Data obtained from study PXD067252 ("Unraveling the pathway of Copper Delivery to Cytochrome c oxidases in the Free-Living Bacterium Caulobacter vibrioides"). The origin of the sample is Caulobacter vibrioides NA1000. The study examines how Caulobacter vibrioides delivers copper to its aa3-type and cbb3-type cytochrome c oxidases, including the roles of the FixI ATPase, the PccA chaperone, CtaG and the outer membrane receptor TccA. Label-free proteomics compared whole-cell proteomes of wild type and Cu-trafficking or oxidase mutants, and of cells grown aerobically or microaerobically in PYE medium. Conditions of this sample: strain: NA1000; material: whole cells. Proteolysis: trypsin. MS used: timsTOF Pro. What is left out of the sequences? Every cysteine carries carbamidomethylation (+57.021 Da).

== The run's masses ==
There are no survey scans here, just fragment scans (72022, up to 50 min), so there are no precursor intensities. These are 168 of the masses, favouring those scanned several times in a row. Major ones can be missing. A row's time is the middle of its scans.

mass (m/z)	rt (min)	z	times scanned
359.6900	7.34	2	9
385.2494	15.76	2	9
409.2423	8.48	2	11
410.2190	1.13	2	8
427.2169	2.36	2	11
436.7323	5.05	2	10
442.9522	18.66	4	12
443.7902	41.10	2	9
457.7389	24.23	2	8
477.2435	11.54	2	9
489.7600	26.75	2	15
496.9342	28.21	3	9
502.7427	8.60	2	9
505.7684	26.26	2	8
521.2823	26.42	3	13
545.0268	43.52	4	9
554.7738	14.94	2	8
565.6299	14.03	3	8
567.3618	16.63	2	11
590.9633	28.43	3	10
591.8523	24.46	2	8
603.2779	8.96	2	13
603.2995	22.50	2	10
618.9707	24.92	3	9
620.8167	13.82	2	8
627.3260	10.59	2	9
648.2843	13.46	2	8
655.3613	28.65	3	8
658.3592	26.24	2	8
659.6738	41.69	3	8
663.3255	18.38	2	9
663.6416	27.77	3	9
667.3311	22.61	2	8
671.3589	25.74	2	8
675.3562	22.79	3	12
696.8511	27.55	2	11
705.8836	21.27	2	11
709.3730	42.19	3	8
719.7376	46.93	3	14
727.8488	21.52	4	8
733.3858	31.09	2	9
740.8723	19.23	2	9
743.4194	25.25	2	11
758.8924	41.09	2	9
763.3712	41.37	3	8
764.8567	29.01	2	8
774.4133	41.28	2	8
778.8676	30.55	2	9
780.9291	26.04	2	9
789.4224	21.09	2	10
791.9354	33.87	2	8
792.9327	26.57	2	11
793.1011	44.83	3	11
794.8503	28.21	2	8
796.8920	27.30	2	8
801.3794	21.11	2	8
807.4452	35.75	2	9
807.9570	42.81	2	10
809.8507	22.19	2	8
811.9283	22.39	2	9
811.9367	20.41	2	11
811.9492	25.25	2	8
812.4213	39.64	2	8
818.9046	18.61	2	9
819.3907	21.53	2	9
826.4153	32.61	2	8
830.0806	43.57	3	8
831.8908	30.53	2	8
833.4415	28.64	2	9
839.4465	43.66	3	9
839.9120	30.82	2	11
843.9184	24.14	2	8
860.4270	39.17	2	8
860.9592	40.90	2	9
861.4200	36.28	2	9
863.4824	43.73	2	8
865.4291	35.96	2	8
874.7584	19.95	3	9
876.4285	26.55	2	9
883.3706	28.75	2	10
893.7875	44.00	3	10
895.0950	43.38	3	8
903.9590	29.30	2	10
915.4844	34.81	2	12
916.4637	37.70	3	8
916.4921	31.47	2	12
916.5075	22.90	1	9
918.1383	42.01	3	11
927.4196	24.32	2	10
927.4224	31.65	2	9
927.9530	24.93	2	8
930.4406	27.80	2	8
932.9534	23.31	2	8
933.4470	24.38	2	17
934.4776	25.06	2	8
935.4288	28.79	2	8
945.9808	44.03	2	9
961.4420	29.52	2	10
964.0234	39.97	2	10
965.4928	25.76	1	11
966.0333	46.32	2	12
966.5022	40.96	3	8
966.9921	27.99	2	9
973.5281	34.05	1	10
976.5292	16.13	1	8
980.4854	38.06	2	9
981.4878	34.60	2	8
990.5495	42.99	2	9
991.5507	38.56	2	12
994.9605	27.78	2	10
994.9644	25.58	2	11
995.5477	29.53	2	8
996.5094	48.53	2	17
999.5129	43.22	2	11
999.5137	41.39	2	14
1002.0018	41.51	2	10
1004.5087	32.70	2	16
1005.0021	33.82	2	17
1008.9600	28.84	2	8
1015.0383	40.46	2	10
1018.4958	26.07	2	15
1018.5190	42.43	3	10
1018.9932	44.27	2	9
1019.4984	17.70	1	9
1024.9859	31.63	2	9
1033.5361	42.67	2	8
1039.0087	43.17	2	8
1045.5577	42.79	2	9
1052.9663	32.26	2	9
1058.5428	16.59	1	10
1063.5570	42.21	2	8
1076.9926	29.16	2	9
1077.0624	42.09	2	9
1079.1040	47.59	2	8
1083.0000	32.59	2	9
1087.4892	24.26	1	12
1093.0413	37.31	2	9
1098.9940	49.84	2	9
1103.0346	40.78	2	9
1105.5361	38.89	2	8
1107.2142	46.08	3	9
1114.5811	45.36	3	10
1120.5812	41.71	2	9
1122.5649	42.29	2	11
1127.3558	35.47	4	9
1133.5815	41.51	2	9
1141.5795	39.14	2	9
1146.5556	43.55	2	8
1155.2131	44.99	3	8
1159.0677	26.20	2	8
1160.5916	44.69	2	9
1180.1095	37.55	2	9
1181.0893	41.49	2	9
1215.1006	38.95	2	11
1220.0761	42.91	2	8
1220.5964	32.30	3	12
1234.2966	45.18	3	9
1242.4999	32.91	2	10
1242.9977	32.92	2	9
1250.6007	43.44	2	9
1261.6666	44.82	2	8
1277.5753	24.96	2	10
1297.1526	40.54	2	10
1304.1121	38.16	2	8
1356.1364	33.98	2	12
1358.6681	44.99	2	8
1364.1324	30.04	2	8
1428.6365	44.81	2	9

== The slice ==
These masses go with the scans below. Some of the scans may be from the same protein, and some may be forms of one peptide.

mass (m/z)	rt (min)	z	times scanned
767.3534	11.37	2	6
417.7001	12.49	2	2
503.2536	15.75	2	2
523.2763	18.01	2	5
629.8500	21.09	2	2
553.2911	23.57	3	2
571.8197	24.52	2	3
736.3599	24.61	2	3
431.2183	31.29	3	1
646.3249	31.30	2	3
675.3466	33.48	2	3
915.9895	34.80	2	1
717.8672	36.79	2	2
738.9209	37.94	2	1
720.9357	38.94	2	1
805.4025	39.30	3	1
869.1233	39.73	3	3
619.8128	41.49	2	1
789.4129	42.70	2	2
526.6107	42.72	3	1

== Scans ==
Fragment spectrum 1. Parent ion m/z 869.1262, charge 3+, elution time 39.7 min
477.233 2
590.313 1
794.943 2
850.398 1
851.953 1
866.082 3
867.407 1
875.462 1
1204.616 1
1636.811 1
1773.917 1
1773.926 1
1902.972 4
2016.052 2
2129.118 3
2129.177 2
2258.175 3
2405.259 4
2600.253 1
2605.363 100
Top hit: VTFEILEADKRPVSAVADNFEVR
How sure: 90%
Protein: NAD kinase (nadK, P58056)
What each peak is: [(477.233, "b4+"), (590.313, "b5+"), (850.398, "y7+"), (851.953, "y15++"), (1773.926, "y16+"), (1902.972, "y17+"), (2016.052, "y18+"), (2129.118, "y19+"), (2258.175, "y20+"), (2405.259, "y21+"), (2605.363, "p+")]

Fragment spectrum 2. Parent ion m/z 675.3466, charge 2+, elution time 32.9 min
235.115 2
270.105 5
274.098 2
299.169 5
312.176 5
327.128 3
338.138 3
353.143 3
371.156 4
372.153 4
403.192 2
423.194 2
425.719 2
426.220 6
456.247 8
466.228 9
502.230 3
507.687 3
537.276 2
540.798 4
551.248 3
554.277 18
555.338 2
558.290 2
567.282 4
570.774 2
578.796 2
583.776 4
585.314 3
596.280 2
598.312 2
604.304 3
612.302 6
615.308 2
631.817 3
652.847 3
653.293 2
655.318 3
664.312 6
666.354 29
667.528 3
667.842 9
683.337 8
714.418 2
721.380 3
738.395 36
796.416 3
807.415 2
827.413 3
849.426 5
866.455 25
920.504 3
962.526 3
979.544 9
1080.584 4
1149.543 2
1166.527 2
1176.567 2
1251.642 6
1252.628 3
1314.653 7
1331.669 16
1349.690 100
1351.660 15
Top hit: PGDTLQAIQNHR
How sure: 99%
Protein: Conserved hypothetical cytosolic protein (CCNA_00524, A0A0H3C5N5)
What each peak is: [(270.105, "b3+"), (312.176, "y2+"), (353.143, "b4-H2O+"), (371.156, "b4+"), (426.220, "y3+"), (466.228, "b5-H2O+"), (540.798, "y9++"), (554.277, "y4+"), (598.312, "y10++"), (612.302, "b6+"), (666.354, "p-H2O++"), (683.337, "b7+"), (721.380, "y6-NH3+"), (738.395, "y6+"), (796.416, "b8+"), (849.426, "y7-NH3+"), (866.455, "y7+"), (962.526, "y8-NH3+"), (979.544, "y8+"), (1080.584, "y9+"), (1252.628, "y11+"), (1349.690, "p+")]

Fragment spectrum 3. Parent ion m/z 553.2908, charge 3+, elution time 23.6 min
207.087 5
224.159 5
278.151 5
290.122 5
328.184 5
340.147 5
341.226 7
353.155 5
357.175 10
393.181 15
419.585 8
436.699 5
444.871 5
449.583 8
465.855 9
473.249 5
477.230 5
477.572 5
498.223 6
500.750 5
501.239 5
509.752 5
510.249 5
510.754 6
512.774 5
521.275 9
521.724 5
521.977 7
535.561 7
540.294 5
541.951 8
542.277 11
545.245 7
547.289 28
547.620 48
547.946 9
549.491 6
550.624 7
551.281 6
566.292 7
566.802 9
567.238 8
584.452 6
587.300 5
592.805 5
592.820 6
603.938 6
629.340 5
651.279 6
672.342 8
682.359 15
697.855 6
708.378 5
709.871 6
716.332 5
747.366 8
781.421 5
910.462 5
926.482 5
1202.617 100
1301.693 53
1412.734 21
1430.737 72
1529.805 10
Top hit: QVEVALRPEDKDMK
How sure: 99%
Protein: Cyclohexanone monooxygenase (CCNA_01410, A0A0H3C9A6)
What each peak is: [(278.151, "y2+"), (328.184, "internal-VEV"), (340.147, "b3-NH3+"), (357.175, "b3+"), (393.181, "y3+"), (500.750, "y8-H2O++"), (501.239, "y8-NH3++"), (509.752, "y8++"), (510.249, "b5-NH3+"), (521.275, "y4+"), (547.289, "p-H2O+++"), (547.620, "p-NH3+++"), (566.292, "y9++"), (592.805, "y10-H2O++"), (682.359, "b12-NH3++"), (747.366, "b13-H2O++"), (1202.617, "y10+"), (1301.693, "y11+"), (1412.734, "y12-H2O+"), (1430.737, "y12+"), (1529.805, "y13+")]

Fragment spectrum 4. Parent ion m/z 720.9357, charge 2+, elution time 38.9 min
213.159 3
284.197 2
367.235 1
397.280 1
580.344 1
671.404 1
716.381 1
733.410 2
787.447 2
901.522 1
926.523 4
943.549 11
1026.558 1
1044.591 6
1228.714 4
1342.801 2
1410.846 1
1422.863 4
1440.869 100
Top hit: VLALTPISAFRPR
How sure: 99%
Protein: NAD kinase (nadK, P58056)
What each peak is: [(213.159, "b2+"), (284.197, "b3+"), (397.280, "b4+"), (671.404, "y12++"), (716.381, "y6-NH3+"), (733.410, "y6+"), (926.523, "y8-NH3+"), (943.549, "y8+"), (1044.591, "y9+"), (1228.714, "y11+"), (1440.869, "p+")]

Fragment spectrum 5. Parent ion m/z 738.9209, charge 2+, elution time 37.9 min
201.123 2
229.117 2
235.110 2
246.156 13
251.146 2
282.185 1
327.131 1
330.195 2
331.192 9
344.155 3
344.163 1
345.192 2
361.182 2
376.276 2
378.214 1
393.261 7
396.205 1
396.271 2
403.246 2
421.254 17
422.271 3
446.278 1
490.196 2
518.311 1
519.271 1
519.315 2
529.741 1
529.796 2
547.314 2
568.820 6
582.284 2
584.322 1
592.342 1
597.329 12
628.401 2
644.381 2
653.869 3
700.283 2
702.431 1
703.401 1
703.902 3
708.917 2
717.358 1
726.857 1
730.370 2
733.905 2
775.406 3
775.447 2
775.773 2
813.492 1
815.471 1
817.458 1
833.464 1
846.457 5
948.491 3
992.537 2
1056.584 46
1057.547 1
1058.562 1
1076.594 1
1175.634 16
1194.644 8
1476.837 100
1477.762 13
Top hit: AVIHPLAMVAIDAR
How sure: 99%
Protein: NAD kinase (nadK, P58056)
What each peak is: [(246.156, "y2+"), (344.155, "y3-NH3+"), (361.182, "y3+"), (393.261, "a4+"), (403.246, "b4-H2O+"), (421.254, "b4+"), (518.311, "b5+"), (597.329, "y11++"), (644.381, "y6+"), (653.869, "y12++"), (702.431, "b7+"), (703.401, "y13++"), (775.406, "y7+"), (815.471, "b8-H2O+"), (833.464, "b8+"), (846.457, "y8+"), (1056.584, "y10+"), (1175.634, "y11-H2O+"), (1476.837, "p+")]

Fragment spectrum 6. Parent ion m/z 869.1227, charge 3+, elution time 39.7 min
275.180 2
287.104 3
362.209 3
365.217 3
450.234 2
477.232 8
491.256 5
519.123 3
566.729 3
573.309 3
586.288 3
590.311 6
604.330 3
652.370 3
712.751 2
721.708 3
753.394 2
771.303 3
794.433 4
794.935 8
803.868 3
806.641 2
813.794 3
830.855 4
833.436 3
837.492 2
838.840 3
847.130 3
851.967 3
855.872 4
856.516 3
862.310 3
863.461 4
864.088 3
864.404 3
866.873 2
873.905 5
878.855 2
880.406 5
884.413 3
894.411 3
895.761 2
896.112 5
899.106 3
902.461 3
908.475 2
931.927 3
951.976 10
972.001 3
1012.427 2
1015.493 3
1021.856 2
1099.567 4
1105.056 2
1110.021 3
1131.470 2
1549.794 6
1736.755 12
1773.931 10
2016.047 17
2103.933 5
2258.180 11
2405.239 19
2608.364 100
The same precursor as scan 1 and at about the same time. Recurring here: scan 1's b4+, b5+, y16+, y18+, y20+ and y21+.
Top hit: VTFEILEADKRPVSAVADNFEVR
How sure: 90%
Protein: NAD kinase (nadK, P58056)
What each peak is: [(477.232, "b4+"), (590.311, "b5+"), (753.394, "y20+++"), (794.433, "y14++"), (863.461, "p-NH3+++"), (951.976, "y17++"), (1773.931, "y16+"), (2016.047, "y18+"), (2258.180, "y20+"), (2405.239, "y21+")]

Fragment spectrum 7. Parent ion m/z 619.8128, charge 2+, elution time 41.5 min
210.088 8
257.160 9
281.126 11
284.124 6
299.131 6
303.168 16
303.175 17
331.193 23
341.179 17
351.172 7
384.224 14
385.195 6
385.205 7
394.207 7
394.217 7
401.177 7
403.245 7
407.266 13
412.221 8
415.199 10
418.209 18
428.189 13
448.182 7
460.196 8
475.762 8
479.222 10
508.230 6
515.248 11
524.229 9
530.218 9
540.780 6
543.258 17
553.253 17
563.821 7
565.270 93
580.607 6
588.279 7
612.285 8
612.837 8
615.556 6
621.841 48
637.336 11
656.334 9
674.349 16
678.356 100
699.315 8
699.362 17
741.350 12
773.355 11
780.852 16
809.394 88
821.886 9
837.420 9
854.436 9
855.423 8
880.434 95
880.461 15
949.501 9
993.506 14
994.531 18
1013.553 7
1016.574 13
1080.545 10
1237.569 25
Top hit: GTSLAMLFDAGR
How sure: 99%
Protein: NAD kinase (nadK, P58056)
What each peak is: [(303.175, "y3+"), (341.179, "b4-H2O+"), (401.177, "y4-NH3+"), (412.221, "b5-H2O+"), (418.209, "y4+"), (540.780, "y10++"), (543.258, "b6-H2O+"), (565.270, "y5+"), (656.334, "b7-H2O+"), (674.349, "b7+"), (678.356, "y6+"), (809.394, "y7+"), (880.434, "y8+"), (993.506, "y9+"), (1080.545, "y10+")]

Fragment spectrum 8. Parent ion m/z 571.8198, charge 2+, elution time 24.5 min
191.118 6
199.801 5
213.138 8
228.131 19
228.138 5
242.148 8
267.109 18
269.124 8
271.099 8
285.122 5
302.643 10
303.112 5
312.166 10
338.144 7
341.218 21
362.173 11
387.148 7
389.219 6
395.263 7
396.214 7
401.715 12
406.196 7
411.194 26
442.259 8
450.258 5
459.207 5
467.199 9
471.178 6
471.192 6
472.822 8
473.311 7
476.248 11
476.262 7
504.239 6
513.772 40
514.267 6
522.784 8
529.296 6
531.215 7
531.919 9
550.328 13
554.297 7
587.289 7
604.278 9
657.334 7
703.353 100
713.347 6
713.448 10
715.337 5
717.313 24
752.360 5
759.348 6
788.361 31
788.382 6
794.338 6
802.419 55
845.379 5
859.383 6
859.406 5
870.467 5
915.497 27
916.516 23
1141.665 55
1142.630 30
Top hit: VQIVVEHYR
How sure: 99%
Protein: Type I restriction-modification system restriction subunit (CCNA_00659, A0A0H3C5A5)
What each peak is: [(228.131, "b2+"), (302.643, "y4++"), (341.218, "b3+"), (401.715, "y6++"), (476.248, "b8-NH3++"), (513.772, "y8-NH3++"), (604.278, "y4+"), (703.353, "y5+"), (802.419, "y6+"), (915.497, "y7+"), (1142.630, "p+")]

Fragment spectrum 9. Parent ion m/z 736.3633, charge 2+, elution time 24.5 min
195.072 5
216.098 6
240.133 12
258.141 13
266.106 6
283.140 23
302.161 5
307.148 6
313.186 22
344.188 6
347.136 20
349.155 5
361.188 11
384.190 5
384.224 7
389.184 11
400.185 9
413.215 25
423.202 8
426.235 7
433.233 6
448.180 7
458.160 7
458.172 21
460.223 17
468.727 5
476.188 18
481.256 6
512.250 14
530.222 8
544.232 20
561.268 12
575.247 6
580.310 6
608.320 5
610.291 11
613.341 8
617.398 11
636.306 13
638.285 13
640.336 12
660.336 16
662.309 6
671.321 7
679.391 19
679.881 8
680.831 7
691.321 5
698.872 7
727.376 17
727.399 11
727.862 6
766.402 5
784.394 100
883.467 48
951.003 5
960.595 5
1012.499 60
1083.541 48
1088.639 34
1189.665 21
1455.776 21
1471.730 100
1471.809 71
Top hit: LSGMAEVGSGGLHEK
How sure: 99%
Protein: Type I restriction-modification system restriction subunit (CCNA_00659, A0A0H3C5A5)
What each peak is: [(240.133, "b3-H2O+"), (258.141, "b3+"), (347.136, "internal-SGMA"), (361.188, "a4+"), (384.190, "y8-NH3++"), (389.184, "b4+"), (413.215, "y3+"), (433.233, "y9-H2O++"), (460.223, "b5+"), (636.306, "y13++"), (640.336, "y6+"), (671.321, "y14-NH3++"), (727.376, "y7+"), (727.862, "p-NH3++"), (784.394, "y8+"), (883.467, "y9+"), (1012.499, "y10+"), (1083.541, "y11+")]

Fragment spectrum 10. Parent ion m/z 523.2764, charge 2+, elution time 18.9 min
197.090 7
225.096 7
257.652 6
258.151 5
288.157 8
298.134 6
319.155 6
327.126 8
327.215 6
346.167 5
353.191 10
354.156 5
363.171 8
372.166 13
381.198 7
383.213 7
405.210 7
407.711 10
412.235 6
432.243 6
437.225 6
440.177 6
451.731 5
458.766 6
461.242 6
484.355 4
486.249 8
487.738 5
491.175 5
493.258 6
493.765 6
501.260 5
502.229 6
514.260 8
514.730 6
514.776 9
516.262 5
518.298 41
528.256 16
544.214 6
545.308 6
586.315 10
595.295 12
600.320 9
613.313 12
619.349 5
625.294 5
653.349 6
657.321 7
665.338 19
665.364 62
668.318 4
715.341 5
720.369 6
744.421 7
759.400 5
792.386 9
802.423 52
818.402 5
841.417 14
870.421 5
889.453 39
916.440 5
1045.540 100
Top hit: GVSHFITER
How sure: 99%
Protein: Succinate dehydrogenase hydrophobic membrane anchor subunit (CCNA_03643, A0A0H3CDM8)
What each peak is: [(354.156, "internal-SHF-H2O"), (372.166, "internal-SHF"), (405.210, "y3+"), (486.249, "y8-NH3++"), (518.298, "y4+"), (528.256, "b5+"), (665.364, "y5+"), (802.423, "y6+"), (889.453, "y7+"), (1045.540, "p+")]

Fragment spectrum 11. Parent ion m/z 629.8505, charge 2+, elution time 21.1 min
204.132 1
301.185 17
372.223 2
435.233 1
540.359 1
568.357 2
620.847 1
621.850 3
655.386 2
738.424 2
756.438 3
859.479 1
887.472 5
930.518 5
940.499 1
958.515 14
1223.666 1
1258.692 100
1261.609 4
Top hit: LRGQLSTMAPGK
How sure: 99%
Protein: Methyl-accepting chemotaxis protein (CCNA_00543, A0A0H3C4X3)
What each peak is: [(204.132, "y2+"), (301.185, "y3+"), (372.223, "y4+"), (435.233, "b8-H2O++"), (540.359, "a5+"), (568.357, "b5+"), (620.847, "p-H2O++"), (655.386, "b6+"), (738.424, "b7-H2O+"), (756.438, "b7+"), (859.479, "a8+"), (887.472, "b8+"), (930.518, "a9+"), (940.499, "b9-H2O+"), (958.515, "b9+"), (1258.692, "p+")]

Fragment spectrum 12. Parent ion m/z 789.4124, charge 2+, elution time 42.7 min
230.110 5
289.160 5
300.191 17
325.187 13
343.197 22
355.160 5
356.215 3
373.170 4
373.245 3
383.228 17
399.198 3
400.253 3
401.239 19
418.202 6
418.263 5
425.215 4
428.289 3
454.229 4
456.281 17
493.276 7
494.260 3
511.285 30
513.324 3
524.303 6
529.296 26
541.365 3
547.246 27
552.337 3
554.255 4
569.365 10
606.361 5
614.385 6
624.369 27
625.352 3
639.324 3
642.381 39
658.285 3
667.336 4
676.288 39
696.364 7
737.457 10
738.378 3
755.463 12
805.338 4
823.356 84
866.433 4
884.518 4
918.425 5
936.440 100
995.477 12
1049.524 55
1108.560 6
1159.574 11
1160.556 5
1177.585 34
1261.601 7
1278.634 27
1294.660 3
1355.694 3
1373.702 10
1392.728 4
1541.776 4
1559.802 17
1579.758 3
Top hit: SVLTQIIFEEENR
How sure: 99%
Protein: Methyl-accepting chemotaxis protein (CCNA_00543, A0A0H3C4X3)
What each peak is: [(289.160, "y2+"), (300.191, "b3+"), (325.187, "internal-LTQ-H2O"), (343.197, "internal-LTQ"), (373.245, "a4+"), (383.228, "b4-H2O+"), (401.239, "b4+"), (418.202, "y3+"), (456.281, "internal-LTQI"), (511.285, "b5-H2O+"), (529.296, "b5+"), (547.246, "y4+"), (614.385, "a6+"), (624.369, "b6-H2O+"), (625.352, "b6-NH3+"), (642.381, "b6+"), (676.288, "y5+"), (696.364, "y11++"), (737.457, "b7-H2O+"), (755.463, "b7+"), (805.338, "y6-H2O+"), (823.356, "y6+"), (884.518, "b8-H2O+"), (918.425, "y7-H2O+"), (936.440, "y7+"), (1049.524, "y8+"), (1159.574, "y9-H2O+"), (1160.556, "y9-NH3+"), (1177.585, "y9+"), (1261.601, "y10-NH3+"), (1278.634, "y10+"), (1373.702, "y11-H2O+")]
Further peaks fit a co-eluting peptide: ADVSVLEQALESYR [z=2] - b4+ 373.170, y3+ 425.215, y4+ 554.255, y5+ 667.336, y6+ 738.378, y7+ 866.433, y8+ 995.477, y9+ 1108.560, y11+ 1294.660

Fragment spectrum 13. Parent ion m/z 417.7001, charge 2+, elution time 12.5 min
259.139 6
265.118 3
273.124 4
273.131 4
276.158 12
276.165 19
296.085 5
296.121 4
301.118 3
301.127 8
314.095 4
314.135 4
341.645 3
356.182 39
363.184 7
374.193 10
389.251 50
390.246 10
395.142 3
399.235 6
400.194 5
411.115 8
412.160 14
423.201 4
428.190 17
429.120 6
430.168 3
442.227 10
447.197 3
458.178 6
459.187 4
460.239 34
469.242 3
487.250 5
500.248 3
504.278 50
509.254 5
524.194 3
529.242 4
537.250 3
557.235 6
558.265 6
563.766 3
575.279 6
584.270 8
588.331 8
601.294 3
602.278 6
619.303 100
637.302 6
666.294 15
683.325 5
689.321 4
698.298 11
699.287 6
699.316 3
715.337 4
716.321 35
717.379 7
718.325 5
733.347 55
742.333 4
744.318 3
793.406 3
Top hit: TNDDITR
How sure: 99%
Protein: Methyl-accepting chemotaxis protein (CCNA_00543, A0A0H3C4X3)
What each peak is: [(259.139, "y2-NH3+"), (276.165, "y2+"), (314.095, "b3-NH3+"), (389.251, "y3+"), (429.120, "b4-NH3+"), (487.250, "y4-NH3+"), (504.278, "y4+"), (601.294, "y5-H2O+"), (602.278, "y5-NH3+"), (619.303, "y5+"), (715.337, "y6-H2O+"), (716.321, "y6-NH3+"), (733.347, "y6+")]
Further peaks fit a co-eluting peptide: HVHYEKPSEK [z=3] - y2+ 276.158, y3+ 363.184, b3+ 374.193, y4+ 460.239, y5+ 588.331, b5+ 666.294, y6+ 717.379

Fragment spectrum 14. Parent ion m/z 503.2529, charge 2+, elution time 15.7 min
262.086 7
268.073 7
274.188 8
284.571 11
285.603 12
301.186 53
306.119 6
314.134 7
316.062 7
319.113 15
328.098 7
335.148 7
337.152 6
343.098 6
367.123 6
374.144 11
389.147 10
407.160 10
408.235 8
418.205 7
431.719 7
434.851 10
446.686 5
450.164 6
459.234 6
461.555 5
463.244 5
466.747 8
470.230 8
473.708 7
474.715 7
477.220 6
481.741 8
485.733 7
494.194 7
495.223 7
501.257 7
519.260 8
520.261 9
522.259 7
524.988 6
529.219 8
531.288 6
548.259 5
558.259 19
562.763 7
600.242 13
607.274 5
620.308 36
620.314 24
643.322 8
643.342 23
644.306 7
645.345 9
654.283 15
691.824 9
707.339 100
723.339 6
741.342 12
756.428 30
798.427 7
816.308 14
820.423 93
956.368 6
Top hit: GQLSTM[+15.9949]APGK
How sure: 99%
Protein: Methyl-accepting chemotaxis protein (CCNA_00543, A0A0H3C4X3)
What each peak is: [(301.186, "y3+"), (407.160, "internal-STM[+15.9949]A"), (470.230, "b5-NH3+"), (519.260, "y5+"), (620.308, "y6+"), (643.342, "y7-CH4SO+"), (707.339, "y7+"), (756.428, "y8-CH4SO+"), (820.423, "y8+")]

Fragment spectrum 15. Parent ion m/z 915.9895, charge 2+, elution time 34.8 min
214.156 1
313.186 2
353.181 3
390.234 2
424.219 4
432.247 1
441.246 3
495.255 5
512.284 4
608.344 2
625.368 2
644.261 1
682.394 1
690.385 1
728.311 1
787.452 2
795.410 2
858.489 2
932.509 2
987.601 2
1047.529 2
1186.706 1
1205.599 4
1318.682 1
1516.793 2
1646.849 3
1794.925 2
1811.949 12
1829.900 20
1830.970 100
Top hit: AIEESDTVKAELLEGVK
How sure: 90%
Protein: Cyclohexanone monooxygenase (CCNA_01410, A0A0H3C9A6)
What each peak is: [(432.247, "y4+"), (728.311, "b7-H2O+"), (787.452, "y7+"), (858.489, "y8+"), (1186.706, "y11+"), (1646.849, "y15+"), (1830.970, "p+")]
Further peaks fit a co-eluting peptide: QIAGAALGTDGSVDAITAAK [z=2] - b3+ 313.186, y4+ 390.234, b5+ 441.246, b6+ 512.284, b7+ 625.368, y10+ 932.509, y11+ 1047.529, y13+ 1205.599, y14+ 1318.682

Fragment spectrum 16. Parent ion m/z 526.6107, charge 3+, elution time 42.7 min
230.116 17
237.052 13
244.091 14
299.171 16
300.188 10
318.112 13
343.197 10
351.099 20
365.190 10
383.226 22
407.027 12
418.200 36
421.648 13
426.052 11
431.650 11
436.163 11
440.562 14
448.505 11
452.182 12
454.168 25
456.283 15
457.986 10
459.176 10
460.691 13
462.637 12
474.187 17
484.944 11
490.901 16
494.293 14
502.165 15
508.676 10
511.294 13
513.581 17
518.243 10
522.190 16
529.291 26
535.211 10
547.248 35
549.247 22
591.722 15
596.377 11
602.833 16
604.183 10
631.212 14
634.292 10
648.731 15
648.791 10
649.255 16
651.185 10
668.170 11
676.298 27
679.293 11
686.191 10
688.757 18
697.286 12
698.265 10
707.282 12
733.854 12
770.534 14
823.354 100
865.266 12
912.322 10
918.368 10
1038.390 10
The same neutral mass as scan 12, in a different charge state and at about the same time. The peaks in common include scan 12's b3+, b5+, y3+, y4+, y5+ and y6+.
Top hit: SVLTQIIFEEENR
How sure: 99%
Protein: Methyl-accepting chemotaxis protein (CCNA_00543, A0A0H3C4X3)
What each peak is: [(300.188, "b3+"), (343.197, "internal-LTQ"), (383.226, "b4-H2O+"), (418.200, "y3+"), (511.294, "b5-H2O+"), (529.291, "b5+"), (547.248, "y4+"), (676.298, "y5+"), (823.354, "y6+")]

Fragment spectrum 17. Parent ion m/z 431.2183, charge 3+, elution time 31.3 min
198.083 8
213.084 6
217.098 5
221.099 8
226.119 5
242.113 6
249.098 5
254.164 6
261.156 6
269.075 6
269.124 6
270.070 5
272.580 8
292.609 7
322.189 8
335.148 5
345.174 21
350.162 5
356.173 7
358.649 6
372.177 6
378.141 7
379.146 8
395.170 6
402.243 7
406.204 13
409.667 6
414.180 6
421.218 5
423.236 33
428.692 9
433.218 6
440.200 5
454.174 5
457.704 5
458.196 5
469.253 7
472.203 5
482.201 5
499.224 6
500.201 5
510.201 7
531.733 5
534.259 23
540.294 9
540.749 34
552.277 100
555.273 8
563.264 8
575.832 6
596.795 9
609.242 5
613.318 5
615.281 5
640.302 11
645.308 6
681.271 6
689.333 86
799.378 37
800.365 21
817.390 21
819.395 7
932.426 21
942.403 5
Top hit: VLFDQHEFTR
How sure: 99%
Protein: Cyclohexanone monooxygenase (CCNA_01410, A0A0H3C9A6)
What each peak is: [(345.174, "y5++"), (395.170, "internal-QHE"), (406.204, "y3-NH3+"), (414.180, "internal-HEF"), (423.236, "y3+"), (457.704, "y7-H2O++"), (458.196, "y7-NH3++"), (531.733, "y8-NH3++"), (534.259, "y4-H2O+"), (552.277, "y4+"), (596.795, "y9++"), (689.333, "y5+"), (799.378, "y6-H2O+"), (800.365, "y6-NH3+"), (817.390, "y6+"), (932.426, "y7+")]

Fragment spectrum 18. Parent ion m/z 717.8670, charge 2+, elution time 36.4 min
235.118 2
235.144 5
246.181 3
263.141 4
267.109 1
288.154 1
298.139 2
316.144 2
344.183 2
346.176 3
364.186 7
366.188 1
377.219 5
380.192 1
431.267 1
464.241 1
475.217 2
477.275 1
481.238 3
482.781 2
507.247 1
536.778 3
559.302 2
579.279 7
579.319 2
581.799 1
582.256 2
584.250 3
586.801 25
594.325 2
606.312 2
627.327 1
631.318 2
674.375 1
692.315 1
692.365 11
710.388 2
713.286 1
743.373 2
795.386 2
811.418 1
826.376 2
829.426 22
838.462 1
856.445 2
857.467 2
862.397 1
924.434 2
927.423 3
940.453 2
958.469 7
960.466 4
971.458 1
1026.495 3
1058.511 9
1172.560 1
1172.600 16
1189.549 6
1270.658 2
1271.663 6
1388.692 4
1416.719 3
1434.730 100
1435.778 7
Top hit: YVTLEHLSDMVK
How sure: 99%
Protein: Methyl-accepting chemotaxis protein (CCNA_00543, A0A0H3C4X3)
What each peak is: [(235.144, "a2+"), (246.181, "y2+"), (263.141, "b2+"), (267.109, "internal-EH"), (344.183, "internal-TLE"), (346.176, "b3-H2O+"), (364.186, "b3+"), (377.219, "y3+"), (380.192, "internal-LEH"), (475.217, "y4-NH3+"), (477.275, "b4+"), (481.238, "internal-TLEH"), (579.279, "y5+"), (586.801, "y10++"), (606.312, "b5+"), (627.327, "y11-H2O++"), (692.365, "y6+"), (743.373, "b6+"), (811.418, "y7-H2O+"), (829.426, "y7+"), (856.445, "b7+"), (940.453, "y8-H2O+"), (958.469, "y8+"), (1058.511, "b9+"), (1172.600, "y10+"), (1189.549, "b10+"), (1271.663, "y11+"), (1434.730, "p+")]

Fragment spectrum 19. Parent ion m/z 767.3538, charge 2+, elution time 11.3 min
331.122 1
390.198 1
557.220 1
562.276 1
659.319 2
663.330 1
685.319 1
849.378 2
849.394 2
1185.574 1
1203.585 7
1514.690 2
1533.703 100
Top hit: SENPEKGETTAGGEK
How sure: 99%
Protein: Methyl-accepting chemotaxis protein (CCNA_00543, A0A0H3C4X3)
What each peak is: [(331.122, "b3+"), (390.198, "y4+"), (557.220, "b5+"), (659.319, "y13++"), (663.330, "y7+"), (685.319, "b6+"), (849.394, "y9+"), (1185.574, "y12-H2O+"), (1203.585, "y12+"), (1533.703, "p+")]

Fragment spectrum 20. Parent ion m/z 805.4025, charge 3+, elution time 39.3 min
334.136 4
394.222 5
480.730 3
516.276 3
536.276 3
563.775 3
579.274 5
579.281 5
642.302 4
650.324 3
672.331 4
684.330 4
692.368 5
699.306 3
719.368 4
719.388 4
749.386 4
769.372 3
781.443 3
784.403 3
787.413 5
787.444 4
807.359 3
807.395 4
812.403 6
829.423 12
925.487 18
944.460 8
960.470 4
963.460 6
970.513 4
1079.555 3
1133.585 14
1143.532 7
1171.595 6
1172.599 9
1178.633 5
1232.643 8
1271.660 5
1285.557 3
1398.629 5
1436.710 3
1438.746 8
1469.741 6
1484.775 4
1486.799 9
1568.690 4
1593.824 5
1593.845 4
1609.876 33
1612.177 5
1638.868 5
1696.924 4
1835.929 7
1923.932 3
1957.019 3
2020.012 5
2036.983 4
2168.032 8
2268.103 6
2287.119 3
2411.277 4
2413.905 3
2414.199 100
Relative to scan 18, this peptide measures about 979.47 Da heavier. Shared peaks include scan 18's y5+, y6+, y7+, y10+ and y11+. Shifted by that mass: scan 18's b7+ to 1835.929 (b16+ here).
Top hit: RLYNTASSSYVTLEHLSDMVK
How sure: 90%
Protein: Methyl-accepting chemotaxis protein (CCNA_00543, A0A0H3C4X3)
What each peak is: [(536.276, "y9++"), (579.281, "y5+"), (672.331, "b12++"), (692.368, "y6+"), (719.388, "b6+"), (784.403, "b14-H2O++"), (812.403, "y7-NH3+"), (829.423, "y7+"), (963.460, "b9-NH3+"), (1143.532, "b10+"), (1172.599, "y10+"), (1271.660, "y11+"), (1438.746, "b13-H2O+"), (1835.929, "b16+"), (2020.012, "b18-H2O+"), (2268.103, "b20+"), (2414.199, "p+")]

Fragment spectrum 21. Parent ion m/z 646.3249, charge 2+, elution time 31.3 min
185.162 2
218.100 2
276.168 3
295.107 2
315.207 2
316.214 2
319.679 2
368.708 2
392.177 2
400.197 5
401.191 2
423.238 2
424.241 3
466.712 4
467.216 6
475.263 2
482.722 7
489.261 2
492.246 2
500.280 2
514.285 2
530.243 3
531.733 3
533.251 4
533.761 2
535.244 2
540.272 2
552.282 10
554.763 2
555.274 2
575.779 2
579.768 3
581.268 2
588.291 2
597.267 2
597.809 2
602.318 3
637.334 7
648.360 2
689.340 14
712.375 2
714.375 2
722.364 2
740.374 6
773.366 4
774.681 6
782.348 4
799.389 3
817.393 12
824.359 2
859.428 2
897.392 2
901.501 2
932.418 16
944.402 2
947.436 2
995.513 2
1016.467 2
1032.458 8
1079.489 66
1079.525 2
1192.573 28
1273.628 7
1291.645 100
Same neutral mass as scan 17, in a different charge state and at about the same time. The peaks in common include that scan's y3+, y4+, y5+, y6+ and y7+.
Top hit: VLFDQHEFTR
How sure: 99%
Protein: Cyclohexanone monooxygenase (CCNA_01410, A0A0H3C9A6)
What each peak is: [(185.162, "a2+"), (276.168, "y2+"), (400.197, "y6-H2O++"), (423.238, "y3+"), (466.712, "y7++"), (475.263, "b4+"), (531.733, "y8-NH3++"), (535.244, "y4-NH3+"), (552.282, "y4+"), (689.340, "y5+"), (712.375, "a6+"), (722.364, "b6-H2O+"), (740.374, "b6+"), (799.389, "y6-H2O+"), (817.393, "y6+"), (932.418, "y7+"), (1016.467, "b8+"), (1079.489, "y8+"), (1192.573, "y9+"), (1291.645, "p+")]

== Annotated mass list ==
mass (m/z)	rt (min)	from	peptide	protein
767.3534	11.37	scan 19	SENPEKGETTAGGEK	Methyl-accepting chemotaxis protein (A0A0H3C4X3)
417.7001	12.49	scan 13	TNDDITR	Methyl-accepting chemotaxis protein (A0A0H3C4X3)
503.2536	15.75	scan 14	GQLSTM[+15.9949]APGK	Methyl-accepting chemotaxis protein (A0A0H3C4X3)
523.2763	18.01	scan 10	GVSHFITER	Succinate dehydrogenase hydrophobic membrane anchor subunit (A0A0H3CDM8)
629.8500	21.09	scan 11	LRGQLSTMAPGK	Methyl-accepting chemotaxis protein (A0A0H3C4X3)
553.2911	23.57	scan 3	QVEVALRPEDKDMK	Cyclohexanone monooxygenase (A0A0H3C9A6)
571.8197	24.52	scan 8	VQIVVEHYR	Type I restriction-modification system restriction subunit (A0A0H3C5A5)
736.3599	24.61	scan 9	LSGMAEVGSGGLHEK	Type I restriction-modification system restriction subunit (A0A0H3C5A5)
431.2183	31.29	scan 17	VLFDQHEFTR	Cyclohexanone monooxygenase (A0A0H3C9A6)
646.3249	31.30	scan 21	VLFDQHEFTR	Cyclohexanone monooxygenase (A0A0H3C9A6)
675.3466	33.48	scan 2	PGDTLQAIQNHR	Conserved hypothetical cytosolic protein (A0A0H3C5N5)
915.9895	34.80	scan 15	AIEESDTVKAELLEGVK	Cyclohexanone monooxygenase (A0A0H3C9A6)
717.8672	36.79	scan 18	YVTLEHLSDMVK	Methyl-accepting chemotaxis protein (A0A0H3C4X3)
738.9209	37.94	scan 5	AVIHPLAMVAIDAR	nadK
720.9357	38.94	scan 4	VLALTPISAFRPR	nadK
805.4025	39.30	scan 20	RLYNTASSSYVTLEHLSDMVK	Methyl-accepting chemotaxis protein (A0A0H3C4X3)
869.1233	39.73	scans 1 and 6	VTFEILEADKRPVSAVADNFEVR	nadK
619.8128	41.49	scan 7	GTSLAMLFDAGR	nadK
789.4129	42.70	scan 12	SVLTQIIFEEENR	Methyl-accepting chemotaxis protein (A0A0H3C4X3)
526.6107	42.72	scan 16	SVLTQIIFEEENR	Methyl-accepting chemotaxis protein (A0A0H3C4X3)

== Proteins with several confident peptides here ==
- Scans 1, 4, 5, 6 and 7: 4 peptides of NAD kinase (nadK, P58056). These scans cover residues 96-109, 177-189, 202-224 and 236-247 of its 260 residues.
- Scans 3, 15, 17 and 21: 3 peptides of Cyclohexanone monooxygenase (CCNA_01410, A0A0H3C9A6). These scans cover residues 255-264, 266-282 and 429-442 of its 499 residues.
- Scans 8 and 9: 2 peptides of Type I restriction-modification system restriction subunit (CCNA_00659, A0A0H3C5A5). These scans cover residues 566-574 and 901-915 of its 964 residues.
- Scans 11, 12, 13, 14, 16, 18, 19 and 20: 7 peptides of Methyl-accepting chemotaxis protein (CCNA_00543, A0A0H3C4X3). These scans cover residues 2-16, 31-51, 63-82 and 127-138 of its 216 residues.